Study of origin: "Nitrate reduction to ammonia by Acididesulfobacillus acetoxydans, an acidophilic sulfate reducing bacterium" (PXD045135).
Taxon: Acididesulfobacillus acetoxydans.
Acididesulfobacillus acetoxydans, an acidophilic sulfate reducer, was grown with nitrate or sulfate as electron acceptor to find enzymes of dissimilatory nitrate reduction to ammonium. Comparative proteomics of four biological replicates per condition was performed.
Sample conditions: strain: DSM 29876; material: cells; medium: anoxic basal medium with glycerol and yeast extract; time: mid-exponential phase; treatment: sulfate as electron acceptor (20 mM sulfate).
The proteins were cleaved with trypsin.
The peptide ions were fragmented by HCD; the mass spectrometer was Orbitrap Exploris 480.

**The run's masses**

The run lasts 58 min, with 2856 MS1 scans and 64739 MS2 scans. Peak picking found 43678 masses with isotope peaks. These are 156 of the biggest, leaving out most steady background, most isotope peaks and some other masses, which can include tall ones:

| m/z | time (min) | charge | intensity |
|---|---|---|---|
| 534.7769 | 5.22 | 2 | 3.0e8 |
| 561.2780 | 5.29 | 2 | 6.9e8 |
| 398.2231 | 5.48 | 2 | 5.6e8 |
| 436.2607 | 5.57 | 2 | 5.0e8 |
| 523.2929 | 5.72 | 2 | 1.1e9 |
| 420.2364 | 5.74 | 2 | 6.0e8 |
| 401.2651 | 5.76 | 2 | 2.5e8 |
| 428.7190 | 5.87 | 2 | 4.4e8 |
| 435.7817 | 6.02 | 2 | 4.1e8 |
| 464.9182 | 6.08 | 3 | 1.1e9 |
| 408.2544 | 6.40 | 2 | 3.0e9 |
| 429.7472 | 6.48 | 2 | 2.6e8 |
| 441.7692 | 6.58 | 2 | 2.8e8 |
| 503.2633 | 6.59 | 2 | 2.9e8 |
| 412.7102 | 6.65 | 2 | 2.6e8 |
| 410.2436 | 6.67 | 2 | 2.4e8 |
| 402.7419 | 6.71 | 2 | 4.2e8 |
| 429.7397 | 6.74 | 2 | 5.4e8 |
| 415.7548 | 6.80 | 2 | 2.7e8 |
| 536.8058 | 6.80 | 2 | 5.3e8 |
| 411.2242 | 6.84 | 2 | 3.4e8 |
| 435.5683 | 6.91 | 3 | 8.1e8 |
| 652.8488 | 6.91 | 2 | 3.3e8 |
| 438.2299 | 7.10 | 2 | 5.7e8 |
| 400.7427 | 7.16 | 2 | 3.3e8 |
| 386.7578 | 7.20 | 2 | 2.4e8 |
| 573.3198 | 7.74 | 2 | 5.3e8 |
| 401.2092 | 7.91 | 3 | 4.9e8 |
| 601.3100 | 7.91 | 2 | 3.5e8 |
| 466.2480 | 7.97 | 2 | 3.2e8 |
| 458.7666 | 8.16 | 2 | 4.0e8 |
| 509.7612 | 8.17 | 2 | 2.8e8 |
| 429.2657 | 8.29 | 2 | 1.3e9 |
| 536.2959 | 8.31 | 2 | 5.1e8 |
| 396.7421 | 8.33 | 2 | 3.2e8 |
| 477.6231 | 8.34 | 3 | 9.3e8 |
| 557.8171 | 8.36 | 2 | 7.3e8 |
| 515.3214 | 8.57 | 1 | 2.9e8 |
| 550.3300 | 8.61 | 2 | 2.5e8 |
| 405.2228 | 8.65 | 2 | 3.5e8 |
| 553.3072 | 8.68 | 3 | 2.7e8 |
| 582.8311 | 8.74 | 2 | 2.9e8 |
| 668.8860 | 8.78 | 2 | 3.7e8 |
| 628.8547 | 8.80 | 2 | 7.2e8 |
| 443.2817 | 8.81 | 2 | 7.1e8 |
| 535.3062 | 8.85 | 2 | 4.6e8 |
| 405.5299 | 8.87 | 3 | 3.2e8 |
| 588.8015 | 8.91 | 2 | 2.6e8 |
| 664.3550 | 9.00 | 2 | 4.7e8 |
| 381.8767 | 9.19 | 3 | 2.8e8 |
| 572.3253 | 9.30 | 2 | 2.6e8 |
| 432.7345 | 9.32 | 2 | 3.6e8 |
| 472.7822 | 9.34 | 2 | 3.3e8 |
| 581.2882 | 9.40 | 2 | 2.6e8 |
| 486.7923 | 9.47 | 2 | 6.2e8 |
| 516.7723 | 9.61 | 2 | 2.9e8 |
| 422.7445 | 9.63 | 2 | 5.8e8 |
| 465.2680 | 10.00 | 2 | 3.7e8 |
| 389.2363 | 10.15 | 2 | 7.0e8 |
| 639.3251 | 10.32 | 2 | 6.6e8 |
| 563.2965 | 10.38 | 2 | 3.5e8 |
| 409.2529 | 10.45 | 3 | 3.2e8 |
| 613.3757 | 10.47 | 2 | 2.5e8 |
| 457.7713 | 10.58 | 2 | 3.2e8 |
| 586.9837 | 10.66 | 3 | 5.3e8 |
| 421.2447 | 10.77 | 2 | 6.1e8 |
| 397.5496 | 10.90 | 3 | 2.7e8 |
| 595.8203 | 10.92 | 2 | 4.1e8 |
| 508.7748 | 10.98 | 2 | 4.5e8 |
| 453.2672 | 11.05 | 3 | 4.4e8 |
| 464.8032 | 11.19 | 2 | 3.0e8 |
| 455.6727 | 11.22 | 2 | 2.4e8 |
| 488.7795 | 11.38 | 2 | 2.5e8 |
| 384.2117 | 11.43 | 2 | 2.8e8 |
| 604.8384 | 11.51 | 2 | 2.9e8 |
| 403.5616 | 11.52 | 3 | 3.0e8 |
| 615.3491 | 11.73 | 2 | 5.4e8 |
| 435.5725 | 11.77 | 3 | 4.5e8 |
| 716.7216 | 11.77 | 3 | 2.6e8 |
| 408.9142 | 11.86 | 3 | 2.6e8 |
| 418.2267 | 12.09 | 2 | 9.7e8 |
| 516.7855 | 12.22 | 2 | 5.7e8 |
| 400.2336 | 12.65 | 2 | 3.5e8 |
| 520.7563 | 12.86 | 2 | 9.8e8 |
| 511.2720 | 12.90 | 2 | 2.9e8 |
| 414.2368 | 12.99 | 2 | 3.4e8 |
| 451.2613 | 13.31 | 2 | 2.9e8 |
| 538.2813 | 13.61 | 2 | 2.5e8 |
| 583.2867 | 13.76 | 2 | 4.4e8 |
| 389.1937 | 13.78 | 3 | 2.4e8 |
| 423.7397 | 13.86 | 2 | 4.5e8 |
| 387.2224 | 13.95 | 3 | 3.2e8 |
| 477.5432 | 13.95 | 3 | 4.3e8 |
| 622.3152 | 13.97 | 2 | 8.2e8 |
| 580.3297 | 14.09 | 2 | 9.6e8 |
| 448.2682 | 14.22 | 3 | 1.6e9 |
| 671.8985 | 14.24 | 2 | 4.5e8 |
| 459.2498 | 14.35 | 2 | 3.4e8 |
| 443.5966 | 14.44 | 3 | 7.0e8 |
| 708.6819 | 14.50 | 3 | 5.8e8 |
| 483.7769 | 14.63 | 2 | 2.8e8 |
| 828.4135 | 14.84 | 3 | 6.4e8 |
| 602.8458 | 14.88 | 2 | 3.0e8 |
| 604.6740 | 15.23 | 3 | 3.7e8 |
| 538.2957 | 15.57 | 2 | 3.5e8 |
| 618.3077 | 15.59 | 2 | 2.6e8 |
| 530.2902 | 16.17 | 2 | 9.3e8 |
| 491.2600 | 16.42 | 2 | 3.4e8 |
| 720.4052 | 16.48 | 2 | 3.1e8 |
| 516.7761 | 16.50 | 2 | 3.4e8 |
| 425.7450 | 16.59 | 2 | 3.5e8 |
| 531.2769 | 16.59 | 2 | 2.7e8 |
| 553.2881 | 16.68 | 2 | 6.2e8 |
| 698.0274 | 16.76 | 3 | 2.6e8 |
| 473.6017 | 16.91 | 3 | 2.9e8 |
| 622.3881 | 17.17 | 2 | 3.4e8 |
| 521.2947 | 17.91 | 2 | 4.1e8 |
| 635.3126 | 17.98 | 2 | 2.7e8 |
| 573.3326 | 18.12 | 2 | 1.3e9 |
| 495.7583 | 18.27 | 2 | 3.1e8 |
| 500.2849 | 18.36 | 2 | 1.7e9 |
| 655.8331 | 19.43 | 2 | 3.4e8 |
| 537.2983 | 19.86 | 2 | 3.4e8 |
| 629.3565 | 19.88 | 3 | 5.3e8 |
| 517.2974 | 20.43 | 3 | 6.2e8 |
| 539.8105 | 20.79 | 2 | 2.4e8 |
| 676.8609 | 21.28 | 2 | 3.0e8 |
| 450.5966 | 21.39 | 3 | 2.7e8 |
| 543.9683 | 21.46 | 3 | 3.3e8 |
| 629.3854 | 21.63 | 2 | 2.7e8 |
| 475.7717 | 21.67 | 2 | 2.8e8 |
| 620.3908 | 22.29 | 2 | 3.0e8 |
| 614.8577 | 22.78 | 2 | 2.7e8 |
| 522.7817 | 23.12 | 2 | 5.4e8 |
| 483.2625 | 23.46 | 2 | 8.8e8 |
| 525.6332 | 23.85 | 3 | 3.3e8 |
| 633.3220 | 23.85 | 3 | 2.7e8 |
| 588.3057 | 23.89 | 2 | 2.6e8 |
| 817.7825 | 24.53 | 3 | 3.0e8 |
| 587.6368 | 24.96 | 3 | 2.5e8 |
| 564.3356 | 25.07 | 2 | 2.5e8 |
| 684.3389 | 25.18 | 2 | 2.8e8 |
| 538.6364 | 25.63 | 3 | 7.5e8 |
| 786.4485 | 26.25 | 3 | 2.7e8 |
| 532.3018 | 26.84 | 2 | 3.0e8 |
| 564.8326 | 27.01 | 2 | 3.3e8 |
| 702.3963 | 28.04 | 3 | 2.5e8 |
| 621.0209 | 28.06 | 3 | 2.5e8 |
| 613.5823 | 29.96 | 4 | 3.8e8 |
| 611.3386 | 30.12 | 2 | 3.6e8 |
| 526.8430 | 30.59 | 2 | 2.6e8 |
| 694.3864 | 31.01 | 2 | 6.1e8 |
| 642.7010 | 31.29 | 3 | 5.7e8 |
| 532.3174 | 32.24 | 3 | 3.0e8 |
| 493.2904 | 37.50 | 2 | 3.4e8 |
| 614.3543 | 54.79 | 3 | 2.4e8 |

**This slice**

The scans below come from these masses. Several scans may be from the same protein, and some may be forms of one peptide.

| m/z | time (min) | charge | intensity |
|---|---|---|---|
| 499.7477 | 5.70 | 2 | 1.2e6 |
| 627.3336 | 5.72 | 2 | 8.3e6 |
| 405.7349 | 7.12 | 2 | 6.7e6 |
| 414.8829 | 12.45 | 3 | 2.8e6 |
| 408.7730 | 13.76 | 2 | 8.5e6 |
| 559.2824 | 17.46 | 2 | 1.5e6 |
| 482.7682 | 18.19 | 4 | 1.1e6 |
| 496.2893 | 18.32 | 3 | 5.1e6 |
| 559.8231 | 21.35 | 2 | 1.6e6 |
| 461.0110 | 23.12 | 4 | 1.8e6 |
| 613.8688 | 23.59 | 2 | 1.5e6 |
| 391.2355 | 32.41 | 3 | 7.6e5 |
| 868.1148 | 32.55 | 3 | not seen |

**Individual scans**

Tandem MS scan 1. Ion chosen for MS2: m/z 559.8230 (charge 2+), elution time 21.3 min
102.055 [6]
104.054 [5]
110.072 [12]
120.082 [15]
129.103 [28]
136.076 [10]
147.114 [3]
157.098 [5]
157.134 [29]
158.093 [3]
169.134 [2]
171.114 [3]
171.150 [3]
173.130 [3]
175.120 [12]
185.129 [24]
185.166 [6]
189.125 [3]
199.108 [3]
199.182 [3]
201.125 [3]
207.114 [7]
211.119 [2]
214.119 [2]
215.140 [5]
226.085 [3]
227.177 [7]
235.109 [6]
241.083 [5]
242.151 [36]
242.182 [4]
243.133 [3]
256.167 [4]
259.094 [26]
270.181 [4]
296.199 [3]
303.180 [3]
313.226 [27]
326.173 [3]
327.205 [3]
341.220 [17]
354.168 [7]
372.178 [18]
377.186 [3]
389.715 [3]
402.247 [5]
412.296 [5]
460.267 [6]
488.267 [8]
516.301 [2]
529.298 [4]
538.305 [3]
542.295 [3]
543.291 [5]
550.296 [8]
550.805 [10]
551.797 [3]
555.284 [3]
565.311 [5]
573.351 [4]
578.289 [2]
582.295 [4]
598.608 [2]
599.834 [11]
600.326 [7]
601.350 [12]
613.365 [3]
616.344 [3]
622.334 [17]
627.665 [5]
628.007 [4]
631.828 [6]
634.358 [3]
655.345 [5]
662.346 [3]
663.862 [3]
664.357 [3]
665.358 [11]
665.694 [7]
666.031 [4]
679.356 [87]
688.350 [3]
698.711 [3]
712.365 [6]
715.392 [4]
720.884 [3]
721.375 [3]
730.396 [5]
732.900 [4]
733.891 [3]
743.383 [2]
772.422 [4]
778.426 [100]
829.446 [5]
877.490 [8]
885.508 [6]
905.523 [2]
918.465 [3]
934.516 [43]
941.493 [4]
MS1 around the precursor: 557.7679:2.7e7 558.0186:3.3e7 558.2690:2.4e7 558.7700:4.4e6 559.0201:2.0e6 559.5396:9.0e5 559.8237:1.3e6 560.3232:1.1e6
Fragment ions: [(129.10, "int(GV-CO)"), (136.08, "imm(Y)"), (157.10, "int(GV)"), (157.13, "a2"), (158.09, "y1-NH3"), (171.11, "int(LG)"), (175.12, "y1"), (185.13, "b2"), (214.12, "int(VGG)"), (242.15, "b3"), (256.17, "int(GVV)"), (270.18, "int(LGV)"), (303.18, "y3"), (313.23, "a4"), (341.22, "b4"), (377.19, "int(VGGY)"), (389.72, "y8^2"), (402.25, "y4"), (565.31, "y5"), (622.33, "y6"), (679.36, "y7"), (778.43, "y8"), (877.49, "y9"), (934.52, "y10")]
Candidates:
* ALGVVGGYVAGR 0.99
From: 8-amino-7-oxononanoate synthase (DEACI_1361, A0A8S0W2I6)

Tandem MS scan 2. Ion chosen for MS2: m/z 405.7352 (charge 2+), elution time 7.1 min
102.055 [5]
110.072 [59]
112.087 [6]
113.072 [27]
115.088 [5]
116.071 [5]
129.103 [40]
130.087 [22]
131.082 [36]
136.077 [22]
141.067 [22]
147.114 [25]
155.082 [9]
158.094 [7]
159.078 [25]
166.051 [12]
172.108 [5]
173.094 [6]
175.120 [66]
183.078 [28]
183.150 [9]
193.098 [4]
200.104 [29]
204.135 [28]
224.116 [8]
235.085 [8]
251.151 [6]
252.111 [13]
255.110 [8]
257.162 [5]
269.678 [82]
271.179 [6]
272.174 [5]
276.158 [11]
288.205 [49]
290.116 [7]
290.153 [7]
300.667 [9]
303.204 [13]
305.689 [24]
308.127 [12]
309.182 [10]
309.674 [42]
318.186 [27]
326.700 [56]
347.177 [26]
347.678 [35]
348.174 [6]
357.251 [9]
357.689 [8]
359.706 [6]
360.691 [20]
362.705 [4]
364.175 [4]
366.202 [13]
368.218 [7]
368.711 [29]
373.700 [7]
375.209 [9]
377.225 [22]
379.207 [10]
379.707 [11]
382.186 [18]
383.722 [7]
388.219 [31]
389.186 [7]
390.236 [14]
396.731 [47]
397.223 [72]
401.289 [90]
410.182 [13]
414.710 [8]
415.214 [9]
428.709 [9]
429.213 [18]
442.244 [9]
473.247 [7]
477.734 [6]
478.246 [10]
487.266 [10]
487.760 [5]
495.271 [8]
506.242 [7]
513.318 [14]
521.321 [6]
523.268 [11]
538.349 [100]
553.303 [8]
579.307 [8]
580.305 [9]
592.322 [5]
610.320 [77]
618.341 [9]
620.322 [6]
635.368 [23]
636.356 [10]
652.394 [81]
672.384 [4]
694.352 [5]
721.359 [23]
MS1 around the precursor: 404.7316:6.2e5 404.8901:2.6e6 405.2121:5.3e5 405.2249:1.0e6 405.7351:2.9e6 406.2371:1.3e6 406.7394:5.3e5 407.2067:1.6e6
Fragment ions: [(110.07, "imm(H)"), (112.09, "imm(R-NH3)"), (131.08, "a2"), (141.07, "b2-H2O"), (158.09, "y1-NH3"), (159.08, "b2"), (175.12, "y1"), (224.12, "int(NH-CO)"), (251.15, "int(HL)"), (252.11, "int(NH)"), (255.11, "b3-H2O"), (269.68, "y4^2"), (271.18, "y2-NH3"), (288.21, "y2"), (309.67, "b6-H2O^2"), (318.19, "y5-NH3^2"), (326.70, "y5^2"), (368.22, "y6-H2O^2"), (368.71, "y6-NH3^2"), (377.23, "y6^2"), (382.19, "a4"), (396.73, "p-H2O^2"), (397.22, "p-NH3^2"), (401.29, "y3"), (410.18, "b4"), (495.27, "a5"), (506.24, "b5-NH3"), (521.32, "y4-NH3"), (523.27, "b5"), (538.35, "y4"), (618.34, "b6-H2O"), (635.37, "y5-NH3"), (636.36, "b6"), (652.39, "y5")]
Candidates:
* GTNHLLR 0.99
From: DNA protecting protein DprA (DEACI_1753, A0A8S0WHB3)
Probable second peptide in the scan: AQGYSVGK, 2+, precursor 405.21. Ions: y1 147.11, b2 200.10, y2 204.14, y3 303.20, y4 390.24, y5 553.30, y6 610.32

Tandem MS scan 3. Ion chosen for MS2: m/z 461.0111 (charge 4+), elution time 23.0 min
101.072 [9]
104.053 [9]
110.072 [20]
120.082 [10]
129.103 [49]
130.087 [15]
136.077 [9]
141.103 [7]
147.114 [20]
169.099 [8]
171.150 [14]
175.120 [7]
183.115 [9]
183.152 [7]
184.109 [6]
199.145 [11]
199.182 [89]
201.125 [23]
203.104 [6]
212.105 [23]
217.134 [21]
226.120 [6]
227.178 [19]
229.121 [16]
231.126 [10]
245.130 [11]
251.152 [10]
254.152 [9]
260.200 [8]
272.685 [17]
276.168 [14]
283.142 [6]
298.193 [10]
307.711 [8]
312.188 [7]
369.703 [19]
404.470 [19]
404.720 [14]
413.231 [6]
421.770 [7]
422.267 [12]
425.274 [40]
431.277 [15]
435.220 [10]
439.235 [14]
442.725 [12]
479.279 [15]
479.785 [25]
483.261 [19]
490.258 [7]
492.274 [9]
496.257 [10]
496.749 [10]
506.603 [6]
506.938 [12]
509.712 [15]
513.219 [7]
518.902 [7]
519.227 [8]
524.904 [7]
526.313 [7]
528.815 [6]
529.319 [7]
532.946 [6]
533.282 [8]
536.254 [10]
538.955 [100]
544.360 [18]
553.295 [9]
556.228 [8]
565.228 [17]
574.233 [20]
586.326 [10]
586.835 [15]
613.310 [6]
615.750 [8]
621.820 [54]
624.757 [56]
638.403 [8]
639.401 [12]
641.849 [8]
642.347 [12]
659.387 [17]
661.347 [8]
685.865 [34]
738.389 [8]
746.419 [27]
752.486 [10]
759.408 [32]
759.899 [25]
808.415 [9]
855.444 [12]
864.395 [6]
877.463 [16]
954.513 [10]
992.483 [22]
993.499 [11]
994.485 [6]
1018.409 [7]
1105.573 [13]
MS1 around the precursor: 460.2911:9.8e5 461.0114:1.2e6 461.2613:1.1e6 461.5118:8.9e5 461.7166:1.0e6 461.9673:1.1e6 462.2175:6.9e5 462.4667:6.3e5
Fragment ions: [(101.07, "imm(Q)"), (104.05, "imm(M)"), (110.07, "imm(H)"), (120.08, "imm(F)"), (129.10, "y1-H2O"), (130.09, "y1-NH3"), (147.11, "y1"), (199.18, "a2"), (201.13, "int(LD-CO)"), (217.13, "int(PF-CO)"), (227.18, "b2"), (229.12, "int(LD)"), (245.13, "int(PF)"), (251.15, "int(HL)"), (272.69, "y4^2"), (404.47, "y13^4"), (404.72, "y13^4 iso1"), (413.23, "int(FKH)"), (425.27, "b7^2"), (431.28, "y3"), (439.24, "y7^2"), (496.75, "y8^2"), (506.60, "y12^3"), (538.96, "y13^3"), (544.36, "y4"), (553.30, "y9^2"), (613.31, "y10-NH3^2"), (621.82, "y10^2"), (659.39, "y5"), (685.87, "y11^2"), (746.42, "y6"), (759.41, "y12^2"), (877.46, "y7"), (992.48, "y8"), (1105.57, "y9")]
Candidates:
* IIPFKHLDMSDLQRK 0.99
From: 8-amino-7-oxononanoate synthase (DEACI_1361, A0A8S0W2I6)

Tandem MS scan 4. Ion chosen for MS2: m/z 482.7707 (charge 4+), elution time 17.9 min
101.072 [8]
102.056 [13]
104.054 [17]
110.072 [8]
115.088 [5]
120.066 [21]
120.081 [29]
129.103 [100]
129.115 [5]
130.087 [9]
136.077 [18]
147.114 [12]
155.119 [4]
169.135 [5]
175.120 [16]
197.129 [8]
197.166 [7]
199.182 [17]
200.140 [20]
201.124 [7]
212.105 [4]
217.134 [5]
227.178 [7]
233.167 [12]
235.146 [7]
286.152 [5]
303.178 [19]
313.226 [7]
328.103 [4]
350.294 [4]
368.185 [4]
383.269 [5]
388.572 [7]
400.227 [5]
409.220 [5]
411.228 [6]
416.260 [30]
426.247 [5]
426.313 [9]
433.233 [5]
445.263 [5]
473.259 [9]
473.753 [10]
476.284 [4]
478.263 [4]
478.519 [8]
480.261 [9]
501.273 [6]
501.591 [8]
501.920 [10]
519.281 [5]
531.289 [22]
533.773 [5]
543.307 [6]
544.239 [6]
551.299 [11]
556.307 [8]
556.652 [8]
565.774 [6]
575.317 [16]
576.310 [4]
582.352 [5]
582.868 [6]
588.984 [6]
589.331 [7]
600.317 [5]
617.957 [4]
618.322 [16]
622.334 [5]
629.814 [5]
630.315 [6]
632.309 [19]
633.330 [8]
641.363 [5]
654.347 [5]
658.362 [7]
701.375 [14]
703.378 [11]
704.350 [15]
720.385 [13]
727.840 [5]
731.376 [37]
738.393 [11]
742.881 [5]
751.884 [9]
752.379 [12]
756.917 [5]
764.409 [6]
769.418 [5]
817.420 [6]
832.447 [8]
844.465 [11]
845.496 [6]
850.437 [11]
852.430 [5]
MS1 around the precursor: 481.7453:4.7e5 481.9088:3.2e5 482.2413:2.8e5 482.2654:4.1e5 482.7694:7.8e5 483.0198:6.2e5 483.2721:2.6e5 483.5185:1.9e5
Fragment ions: [(101.07, "imm(Q)"), (104.05, "imm(M)"), (110.07, "imm(H)"), (120.08, "imm(F)"), (129.12, "imm(R)"), (175.12, "y1"), (200.14, "b2"), (286.15, "y2-NH3"), (303.18, "y2"), (313.23, "b3"), (388.57, "b10^3"), (416.26, "y3"), (426.31, "b4"), (478.26, "p-H2O^4"), (478.52, "p-NH3^4"), (501.59, "y12^3"), (531.29, "y4"), (533.77, "y9-CH4SO^2"), (565.77, "y9^2"), (582.35, "b10^2"), (600.32, "y5-H2O"), (618.32, "y5"), (629.81, "y10^2"), (630.32, "y10^2 iso1"), (738.39, "int(PFKHLD)"), (742.88, "y12-H2O^2"), (751.88, "y12^2")]
Candidates:
* AKIIPFKHLDM[Oxidation]SDLQR 0.99
From: 8-amino-7-oxononanoate synthase (DEACI_1361, A0A8S0W2I6)

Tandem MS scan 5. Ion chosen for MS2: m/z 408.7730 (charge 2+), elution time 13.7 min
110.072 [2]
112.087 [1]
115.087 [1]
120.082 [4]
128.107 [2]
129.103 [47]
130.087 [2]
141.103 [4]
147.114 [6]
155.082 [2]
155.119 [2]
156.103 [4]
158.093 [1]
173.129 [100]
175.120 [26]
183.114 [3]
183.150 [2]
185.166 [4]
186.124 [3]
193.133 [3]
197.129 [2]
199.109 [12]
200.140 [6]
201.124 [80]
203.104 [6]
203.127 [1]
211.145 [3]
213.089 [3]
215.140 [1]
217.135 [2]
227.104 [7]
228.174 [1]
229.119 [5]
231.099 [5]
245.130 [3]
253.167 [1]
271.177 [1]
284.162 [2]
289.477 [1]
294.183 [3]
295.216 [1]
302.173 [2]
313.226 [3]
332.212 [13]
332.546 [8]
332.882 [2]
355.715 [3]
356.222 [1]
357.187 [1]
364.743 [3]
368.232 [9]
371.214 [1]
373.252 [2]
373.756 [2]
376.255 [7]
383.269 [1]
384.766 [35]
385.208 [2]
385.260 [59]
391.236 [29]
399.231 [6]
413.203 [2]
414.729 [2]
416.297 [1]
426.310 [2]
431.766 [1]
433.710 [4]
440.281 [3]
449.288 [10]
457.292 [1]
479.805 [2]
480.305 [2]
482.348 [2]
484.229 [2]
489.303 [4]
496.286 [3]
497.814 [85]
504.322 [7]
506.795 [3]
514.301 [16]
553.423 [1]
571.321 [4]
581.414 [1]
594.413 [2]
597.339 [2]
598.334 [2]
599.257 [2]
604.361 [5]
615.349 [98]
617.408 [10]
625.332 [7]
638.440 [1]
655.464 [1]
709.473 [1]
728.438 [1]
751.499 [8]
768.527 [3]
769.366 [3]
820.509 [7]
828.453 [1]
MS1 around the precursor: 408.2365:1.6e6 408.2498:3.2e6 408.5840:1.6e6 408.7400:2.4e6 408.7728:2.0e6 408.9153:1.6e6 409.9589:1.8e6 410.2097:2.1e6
Compared with scan 4, the neutral mass is about 1111.52 Da lighter. Recurring here: scan 4's b2, b3 and b4.
Fragment ions: [(120.08, "imm(F)"), (129.10, "y1-H2O"), (130.09, "y1-NH3"), (147.11, "y1"), (183.11, "b2-NH3"), (200.14, "b2"), (294.18, "y2"), (295.22, "b3-H2O"), (313.23, "b3"), (364.74, "y6-NH3^2"), (373.25, "y6^2"), (391.24, "y3"), (426.31, "b4"), (504.32, "y4"), (617.41, "y5")]
Candidates:
* AKIIPFK 0.90
From: 8-amino-7-oxononanoate synthase (DEACI_1361, A0A8S0W2I6)
Probable second peptide in the scan: IRVLVGKPGLDGHDR, 4+, precursor 408.74. Ions: y1 175.12, b4 482.35, y4 484.23, b5 581.41, y5 599.26, b6 638.44, y7 769.37

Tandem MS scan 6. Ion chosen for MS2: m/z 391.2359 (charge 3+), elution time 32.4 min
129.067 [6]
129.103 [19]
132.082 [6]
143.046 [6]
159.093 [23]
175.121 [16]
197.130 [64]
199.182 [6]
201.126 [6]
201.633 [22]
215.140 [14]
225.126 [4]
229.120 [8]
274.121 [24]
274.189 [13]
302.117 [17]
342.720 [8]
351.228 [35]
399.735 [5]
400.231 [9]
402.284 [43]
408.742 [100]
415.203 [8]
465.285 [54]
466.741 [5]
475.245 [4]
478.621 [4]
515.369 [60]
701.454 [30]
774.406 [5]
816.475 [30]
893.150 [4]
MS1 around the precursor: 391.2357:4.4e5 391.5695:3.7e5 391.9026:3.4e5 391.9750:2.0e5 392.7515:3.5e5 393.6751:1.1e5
Fragment ions: [(159.09, "imm(W)"), (175.12, "y1"), (201.13, "int(ID-CO)"), (215.14, "a2"), (225.13, "b2-H2O"), (229.12, "int(ID)"), (274.12, "int(DW-CO)"), (274.19, "y2"), (302.12, "int(DW)"), (351.23, "y5^2"), (399.74, "y6-H2O^2"), (400.23, "y6-NH3^2"), (402.28, "y3"), (408.74, "y6^2"), (415.20, "int(IDW)"), (465.29, "y7^2"), (515.37, "y4"), (701.45, "y5"), (816.48, "y6")]
Candidates:
* ELIDWLKVR 0.99
From: 8-amino-7-oxononanoate synthase (DEACI_1361, A0A8S0W2I6)

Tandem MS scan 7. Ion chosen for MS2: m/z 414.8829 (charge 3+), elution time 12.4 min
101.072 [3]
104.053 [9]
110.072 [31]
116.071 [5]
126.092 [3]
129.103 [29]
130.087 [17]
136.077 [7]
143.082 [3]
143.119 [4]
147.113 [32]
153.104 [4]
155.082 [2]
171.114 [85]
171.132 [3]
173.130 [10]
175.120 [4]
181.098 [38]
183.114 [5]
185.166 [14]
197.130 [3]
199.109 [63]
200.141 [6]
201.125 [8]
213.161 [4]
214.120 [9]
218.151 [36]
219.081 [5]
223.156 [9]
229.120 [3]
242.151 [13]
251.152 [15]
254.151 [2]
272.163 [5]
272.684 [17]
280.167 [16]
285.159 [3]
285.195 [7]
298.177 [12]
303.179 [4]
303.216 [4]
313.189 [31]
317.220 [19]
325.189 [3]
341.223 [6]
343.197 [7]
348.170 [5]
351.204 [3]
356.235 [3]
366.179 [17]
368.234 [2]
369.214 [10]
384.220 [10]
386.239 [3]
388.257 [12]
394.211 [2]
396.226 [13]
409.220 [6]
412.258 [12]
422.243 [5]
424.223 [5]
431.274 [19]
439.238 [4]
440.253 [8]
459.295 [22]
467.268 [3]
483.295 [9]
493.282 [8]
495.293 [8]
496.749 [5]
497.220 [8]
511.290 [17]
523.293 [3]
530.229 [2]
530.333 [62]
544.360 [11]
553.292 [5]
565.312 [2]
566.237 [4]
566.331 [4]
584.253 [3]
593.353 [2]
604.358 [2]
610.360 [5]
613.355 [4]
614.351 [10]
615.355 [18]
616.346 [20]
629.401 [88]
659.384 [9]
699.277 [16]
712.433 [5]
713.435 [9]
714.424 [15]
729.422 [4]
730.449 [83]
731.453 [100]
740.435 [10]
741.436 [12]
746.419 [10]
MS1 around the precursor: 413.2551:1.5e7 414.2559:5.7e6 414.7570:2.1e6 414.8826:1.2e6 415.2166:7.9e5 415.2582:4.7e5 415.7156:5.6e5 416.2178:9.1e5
Compared with scan 3, this peptide measures about 598.39 Da lighter. The peaks in common include scan 3's y3, y4, y4^2, y5, y6, y7^2, y8^2 and y9^2.
Fragment ions: [(101.07, "imm(Q)"), (104.05, "imm(M)"), (110.07, "imm(H)"), (129.10, "y1-H2O"), (130.09, "y1-NH3"), (147.11, "y1"), (223.16, "a2"), (251.15, "b2"), (272.68, "y4^2"), (303.22, "y2"), (348.17, "b3-H2O"), (366.18, "b3"), (431.27, "y3"), (439.24, "y7^2"), (496.75, "y8^2"), (497.22, "b4"), (544.36, "y4"), (553.29, "y9^2"), (566.24, "b5-H2O"), (584.25, "b5"), (659.38, "y5"), (699.28, "b6"), (746.42, "y6")]
Candidates:
* HLDMSDLQRK 0.99
From: 8-amino-7-oxononanoate synthase (DEACI_1361, A0A8S0W2I6)

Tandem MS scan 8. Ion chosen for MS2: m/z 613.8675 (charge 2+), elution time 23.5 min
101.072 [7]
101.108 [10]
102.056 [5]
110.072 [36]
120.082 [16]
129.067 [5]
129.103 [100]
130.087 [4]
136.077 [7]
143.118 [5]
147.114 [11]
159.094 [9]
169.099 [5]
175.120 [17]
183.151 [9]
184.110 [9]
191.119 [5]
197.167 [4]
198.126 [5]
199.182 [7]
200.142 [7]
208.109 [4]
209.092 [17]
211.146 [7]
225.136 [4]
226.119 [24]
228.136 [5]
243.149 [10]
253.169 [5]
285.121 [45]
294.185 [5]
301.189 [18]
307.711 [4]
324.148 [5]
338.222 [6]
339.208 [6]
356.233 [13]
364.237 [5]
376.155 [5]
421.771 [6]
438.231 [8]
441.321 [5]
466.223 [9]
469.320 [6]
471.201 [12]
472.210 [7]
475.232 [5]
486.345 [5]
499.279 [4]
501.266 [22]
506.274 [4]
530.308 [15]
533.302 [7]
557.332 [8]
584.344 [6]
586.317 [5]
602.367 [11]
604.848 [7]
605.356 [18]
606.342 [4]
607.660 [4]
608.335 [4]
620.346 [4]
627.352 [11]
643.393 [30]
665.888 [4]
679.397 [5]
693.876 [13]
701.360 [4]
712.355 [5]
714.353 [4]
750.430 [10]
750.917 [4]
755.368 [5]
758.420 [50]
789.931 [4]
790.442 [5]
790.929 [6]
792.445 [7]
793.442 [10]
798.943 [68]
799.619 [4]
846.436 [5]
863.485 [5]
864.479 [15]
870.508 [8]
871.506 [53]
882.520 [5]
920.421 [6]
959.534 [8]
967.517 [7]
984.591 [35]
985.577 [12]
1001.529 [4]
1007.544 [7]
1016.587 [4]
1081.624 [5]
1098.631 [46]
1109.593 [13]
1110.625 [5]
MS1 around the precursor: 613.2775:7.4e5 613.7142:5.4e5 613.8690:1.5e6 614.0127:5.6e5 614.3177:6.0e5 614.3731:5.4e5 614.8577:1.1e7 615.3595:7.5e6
Fragment ions: [(101.11, "a1"), (175.12, "y1"), (225.14, "b2-H2O"), (226.12, "b2-NH3"), (243.15, "b2"), (338.22, "b3-H2O"), (339.21, "b3-NH3"), (356.23, "b3"), (441.32, "a4"), (469.32, "b4"), (530.31, "y5"), (584.34, "b5"), (605.36, "p-NH3^2"), (643.39, "y6"), (758.42, "y7"), (871.51, "y8"), (984.59, "y9"), (1098.63, "y10")]
Candidates:
* KNIIDLGLNAR 0.99
From: Arsenite methyltransferase (DEACI_2790, A0A8S0Y0Q8)
Probable second peptide in the scan: LLHAMIFTPGK, 2+, precursor 614.35. Ions: y1 147.11, y3 301.19, b3 364.24, b6 679.40, y9 1001.53

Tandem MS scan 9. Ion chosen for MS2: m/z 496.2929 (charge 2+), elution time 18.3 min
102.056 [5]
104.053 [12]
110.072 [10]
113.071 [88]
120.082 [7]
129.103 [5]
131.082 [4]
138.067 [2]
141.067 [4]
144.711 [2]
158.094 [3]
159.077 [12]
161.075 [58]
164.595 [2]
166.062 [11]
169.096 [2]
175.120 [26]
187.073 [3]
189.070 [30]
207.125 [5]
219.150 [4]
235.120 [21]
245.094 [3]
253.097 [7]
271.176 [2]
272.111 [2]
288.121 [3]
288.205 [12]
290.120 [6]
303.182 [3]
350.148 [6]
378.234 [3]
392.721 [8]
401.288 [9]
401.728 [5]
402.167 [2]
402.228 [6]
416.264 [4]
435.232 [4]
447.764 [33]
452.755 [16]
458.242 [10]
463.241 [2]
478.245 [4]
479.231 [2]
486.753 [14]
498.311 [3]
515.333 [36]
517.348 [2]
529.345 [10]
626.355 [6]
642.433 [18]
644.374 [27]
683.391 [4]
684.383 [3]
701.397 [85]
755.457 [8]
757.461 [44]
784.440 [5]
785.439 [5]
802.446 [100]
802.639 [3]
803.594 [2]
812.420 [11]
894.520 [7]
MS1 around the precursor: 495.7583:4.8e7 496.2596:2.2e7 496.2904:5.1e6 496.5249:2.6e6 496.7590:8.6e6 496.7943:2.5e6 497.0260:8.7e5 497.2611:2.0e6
Fragment ions: [(158.09, "y1-NH3"), (175.12, "y1"), (271.18, "y2-NH3"), (288.21, "y2"), (401.29, "y3"), (498.31, "y4-NH3"), (515.33, "y4"), (626.36, "y5-NH3"), (683.39, "y6-NH3")]
Candidates:
* KYGQNLIR 0.70
* none of these 0.30
From: Aminotransferase class I and II (DEACI_1537, A0A8S0WMZ3), if the peptide is right

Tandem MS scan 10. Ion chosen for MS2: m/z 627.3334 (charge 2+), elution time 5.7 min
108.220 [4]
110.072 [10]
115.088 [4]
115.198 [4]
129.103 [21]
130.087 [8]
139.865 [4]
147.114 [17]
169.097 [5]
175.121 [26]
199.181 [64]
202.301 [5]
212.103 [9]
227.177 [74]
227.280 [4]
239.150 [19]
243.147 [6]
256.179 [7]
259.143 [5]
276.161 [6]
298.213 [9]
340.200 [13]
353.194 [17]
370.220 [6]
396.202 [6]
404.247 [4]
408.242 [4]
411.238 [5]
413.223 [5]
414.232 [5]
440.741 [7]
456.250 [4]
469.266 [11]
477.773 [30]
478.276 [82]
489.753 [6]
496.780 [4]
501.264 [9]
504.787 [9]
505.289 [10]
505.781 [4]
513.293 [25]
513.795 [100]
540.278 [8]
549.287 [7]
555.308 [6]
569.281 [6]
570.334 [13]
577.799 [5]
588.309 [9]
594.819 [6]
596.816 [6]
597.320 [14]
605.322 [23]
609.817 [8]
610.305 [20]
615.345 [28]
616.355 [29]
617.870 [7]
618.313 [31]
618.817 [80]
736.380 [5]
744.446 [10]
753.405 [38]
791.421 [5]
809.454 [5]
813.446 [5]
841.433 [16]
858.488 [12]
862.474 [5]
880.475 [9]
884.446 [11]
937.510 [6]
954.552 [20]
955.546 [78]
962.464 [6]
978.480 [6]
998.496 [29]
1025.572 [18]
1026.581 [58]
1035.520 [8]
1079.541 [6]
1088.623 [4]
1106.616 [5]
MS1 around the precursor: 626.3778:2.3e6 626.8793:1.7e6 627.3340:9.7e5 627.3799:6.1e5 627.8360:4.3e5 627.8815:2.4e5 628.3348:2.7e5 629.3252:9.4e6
Fragment ions: [(110.07, "imm(H)"), (175.12, "y1"), (239.15, "b2-NH3"), (256.18, "b2"), (259.14, "y2-NH3"), (276.16, "y2"), (353.19, "b3-NH3"), (370.22, "b3"), (396.20, "y3-NH3"), (413.22, "y3"), (489.75, "b9^2"), (501.26, "b4"), (540.28, "b10^2"), (555.31, "y5"), (569.28, "y10-NH3^2"), (577.80, "y10^2"), (618.31, "p-H2O^2"), (618.82, "p-NH3^2"), (736.38, "y7-NH3"), (753.41, "y7"), (813.45, "a8"), (841.43, "b8"), (884.45, "y8"), (978.48, "b9"), (998.50, "y9"), (1079.54, "b10")]
Candidates:
* VRNMPTAAHTR 0.99
From: 8-amino-7-oxononanoate synthase (DEACI_1361, A0A8S0W2I6)

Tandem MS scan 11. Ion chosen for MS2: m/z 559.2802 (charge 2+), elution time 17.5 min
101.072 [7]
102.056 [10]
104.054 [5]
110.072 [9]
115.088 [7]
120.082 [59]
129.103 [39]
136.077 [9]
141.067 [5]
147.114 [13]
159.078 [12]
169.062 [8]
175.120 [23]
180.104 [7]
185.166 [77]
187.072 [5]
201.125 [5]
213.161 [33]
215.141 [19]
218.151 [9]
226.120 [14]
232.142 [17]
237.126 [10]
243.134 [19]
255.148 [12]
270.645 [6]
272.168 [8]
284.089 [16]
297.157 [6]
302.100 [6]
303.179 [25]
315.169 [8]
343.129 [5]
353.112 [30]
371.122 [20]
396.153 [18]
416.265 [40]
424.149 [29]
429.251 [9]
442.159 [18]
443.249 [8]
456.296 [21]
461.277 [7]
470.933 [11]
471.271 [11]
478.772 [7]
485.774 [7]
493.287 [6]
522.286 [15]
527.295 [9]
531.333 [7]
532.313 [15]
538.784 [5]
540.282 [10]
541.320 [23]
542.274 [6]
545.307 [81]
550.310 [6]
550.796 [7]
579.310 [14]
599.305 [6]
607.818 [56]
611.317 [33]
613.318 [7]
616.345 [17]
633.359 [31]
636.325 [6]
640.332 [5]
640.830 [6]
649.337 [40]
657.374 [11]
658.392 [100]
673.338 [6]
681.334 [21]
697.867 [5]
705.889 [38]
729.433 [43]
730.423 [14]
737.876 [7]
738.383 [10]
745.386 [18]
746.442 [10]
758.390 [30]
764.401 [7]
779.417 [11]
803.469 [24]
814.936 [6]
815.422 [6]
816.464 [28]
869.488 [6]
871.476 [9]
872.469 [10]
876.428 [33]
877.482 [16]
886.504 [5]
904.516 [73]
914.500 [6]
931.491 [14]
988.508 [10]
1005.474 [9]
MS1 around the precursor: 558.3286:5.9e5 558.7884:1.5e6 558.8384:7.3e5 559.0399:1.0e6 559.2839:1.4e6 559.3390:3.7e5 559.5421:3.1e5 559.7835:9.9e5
Fragment ions: [(102.06, "a1"), (159.08, "a2"), (169.06, "b2-H2O"), (175.12, "y1"), (187.07, "b2"), (232.14, "y2"), (284.09, "b3-H2O"), (302.10, "b3"), (303.18, "y3"), (371.12, "b4-H2O"), (416.27, "y4"), (442.16, "b5-H2O"), (527.30, "y5-H2O"), (545.31, "y5"), (658.39, "y6"), (729.43, "y7"), (816.46, "y8"), (931.49, "y9"), (988.51, "y10")]
Candidates:
* EGDSALELAGR 0.99
From: Prephenate dehydrogenase (DEACI_2592, A0A8S0X5Y1)
Probable second peptide in the scan: LVTGLTASGVAK, 2+, precursor 558.84. Ions: y1 147.11, b2 213.16, y2 218.15, y5 461.28, y6 532.31, y7 633.36, y8 746.44, y9 803.47, y10 904.52

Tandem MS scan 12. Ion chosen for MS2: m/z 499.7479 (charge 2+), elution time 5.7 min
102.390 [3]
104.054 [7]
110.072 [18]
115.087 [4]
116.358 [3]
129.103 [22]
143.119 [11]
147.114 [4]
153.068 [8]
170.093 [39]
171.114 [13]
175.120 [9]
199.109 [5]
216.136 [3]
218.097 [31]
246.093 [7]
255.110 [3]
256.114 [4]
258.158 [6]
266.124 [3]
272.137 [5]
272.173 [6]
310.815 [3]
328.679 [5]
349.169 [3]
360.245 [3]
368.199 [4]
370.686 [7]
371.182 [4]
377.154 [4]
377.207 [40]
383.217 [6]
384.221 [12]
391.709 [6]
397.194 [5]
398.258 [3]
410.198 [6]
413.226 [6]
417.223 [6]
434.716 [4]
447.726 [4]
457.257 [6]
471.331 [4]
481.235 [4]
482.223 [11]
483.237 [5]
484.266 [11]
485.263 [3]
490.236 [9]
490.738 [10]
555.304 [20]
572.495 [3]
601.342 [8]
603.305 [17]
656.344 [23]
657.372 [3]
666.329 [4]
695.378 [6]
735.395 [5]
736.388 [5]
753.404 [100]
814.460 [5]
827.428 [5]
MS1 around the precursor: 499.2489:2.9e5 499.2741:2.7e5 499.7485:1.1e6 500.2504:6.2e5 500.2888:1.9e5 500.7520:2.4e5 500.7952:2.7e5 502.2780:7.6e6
Against scan 10, this peptide measures about 255.17 Da lighter. Shared peaks include scan 10's y1, y3, y5 and y7. Moved by the same mass: that scan's b4 to 246.09 (b2 here).
Fragment ions: [(104.05, "imm(M)"), (110.07, "imm(H)"), (171.11, "int(PT-CO)"), (175.12, "y1"), (199.11, "int(PT)"), (218.10, "a2"), (246.09, "b2"), (258.16, "y2-H2O"), (328.68, "y6^2"), (368.20, "y7-H2O^2"), (377.21, "y7^2"), (413.23, "y3"), (484.27, "y4"), (490.74, "p-H2O^2"), (555.30, "y5"), (656.34, "y6"), (735.40, "y7-H2O"), (753.40, "y7")]
Candidates:
* NMPTAAHTR 0.99
From: 8-amino-7-oxononanoate synthase (DEACI_1361, A0A8S0W2I6)

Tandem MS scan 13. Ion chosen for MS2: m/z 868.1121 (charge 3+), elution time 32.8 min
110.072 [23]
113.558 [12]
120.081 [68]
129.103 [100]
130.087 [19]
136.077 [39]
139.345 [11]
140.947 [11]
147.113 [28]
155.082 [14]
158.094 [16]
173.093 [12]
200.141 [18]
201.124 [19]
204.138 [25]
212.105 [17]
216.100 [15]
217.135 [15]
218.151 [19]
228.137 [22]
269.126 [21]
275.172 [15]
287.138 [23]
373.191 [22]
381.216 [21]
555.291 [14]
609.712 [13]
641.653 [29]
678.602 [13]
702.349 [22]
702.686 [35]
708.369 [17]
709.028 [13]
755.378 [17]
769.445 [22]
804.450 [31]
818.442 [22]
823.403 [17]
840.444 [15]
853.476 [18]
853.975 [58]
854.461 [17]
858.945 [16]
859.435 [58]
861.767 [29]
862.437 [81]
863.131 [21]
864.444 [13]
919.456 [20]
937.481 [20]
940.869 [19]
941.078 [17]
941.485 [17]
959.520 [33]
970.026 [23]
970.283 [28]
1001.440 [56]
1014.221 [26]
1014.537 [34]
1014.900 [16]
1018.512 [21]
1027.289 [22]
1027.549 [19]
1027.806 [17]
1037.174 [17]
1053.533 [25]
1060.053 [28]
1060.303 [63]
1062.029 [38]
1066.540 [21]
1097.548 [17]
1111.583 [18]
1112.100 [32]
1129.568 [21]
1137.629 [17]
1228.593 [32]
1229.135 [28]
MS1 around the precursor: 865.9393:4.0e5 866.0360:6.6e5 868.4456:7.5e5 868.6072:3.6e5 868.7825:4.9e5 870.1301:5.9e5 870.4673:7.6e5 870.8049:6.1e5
Fragment ions: [(110.07, "imm(H)"), (129.10, "y1-H2O"), (130.09, "y1-NH3"), (136.08, "imm(Y)"), (147.11, "y1"), (200.14, "y2-H2O"), (201.12, "y2-NH3"), (218.15, "y2"), (381.22, "y3"), (862.44, "b15^2"), (1018.51, "b18^2"), (1053.53, "b19-NH3^2"), (1062.03, "b19^2"), (1111.58, "b20^2"), (1228.59, "b22^2")]
Candidates:
* VRNMPTAAHTREMLDQALSVYAK 0.90
From: 8-amino-7-oxononanoate synthase (DEACI_1361, A0A8S0W2I6)

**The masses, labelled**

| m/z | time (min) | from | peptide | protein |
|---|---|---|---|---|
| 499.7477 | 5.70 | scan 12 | NMPTAAHTR | 8-amino-7-oxononanoate synthase (A0A8S0W2I6) |
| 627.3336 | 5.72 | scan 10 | VRNMPTAAHTR | 8-amino-7-oxononanoate synthase (A0A8S0W2I6) |
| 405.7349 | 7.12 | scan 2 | GTNHLLR | DNA protecting protein DprA (A0A8S0WHB3) |
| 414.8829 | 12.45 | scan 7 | HLDMSDLQRK | 8-amino-7-oxononanoate synthase (A0A8S0W2I6) |
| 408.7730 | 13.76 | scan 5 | AKIIPFK | 8-amino-7-oxononanoate synthase (A0A8S0W2I6) |
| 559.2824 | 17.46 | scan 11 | EGDSALELAGR | Prephenate dehydrogenase (A0A8S0X5Y1) |
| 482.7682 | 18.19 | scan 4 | AKIIPFKHLDM[Oxidation]SDLQR | 8-amino-7-oxononanoate synthase (A0A8S0W2I6) |
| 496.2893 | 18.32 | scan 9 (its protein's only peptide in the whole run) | KYGQNLIR (uncertain) | Aminotransferase class I and II (A0A8S0WMZ3), if the peptide is right (rests on one peptide) |
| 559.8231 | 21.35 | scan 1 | ALGVVGGYVAGR | 8-amino-7-oxononanoate synthase (A0A8S0W2I6) |
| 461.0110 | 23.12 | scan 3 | IIPFKHLDMSDLQRK | 8-amino-7-oxononanoate synthase (A0A8S0W2I6) |
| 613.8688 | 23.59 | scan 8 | KNIIDLGLNAR | Arsenite methyltransferase (A0A8S0Y0Q8) |
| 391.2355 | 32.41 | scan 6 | ELIDWLKVR | 8-amino-7-oxononanoate synthase (A0A8S0W2I6) |
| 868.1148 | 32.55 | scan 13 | VRNMPTAAHTREMLDQALSVYAK | 8-amino-7-oxononanoate synthase (A0A8S0W2I6) |

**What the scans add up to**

- Scans 1, 3, 4, 5, 6, 7, 10, 12 and 13: 9 peptides of 8-amino-7-oxononanoate synthase (DEACI_1361, A0A8S0W2I6). These scans cover residues 148-164, 245-256, 258-266 and 366-388 of its 396 residues.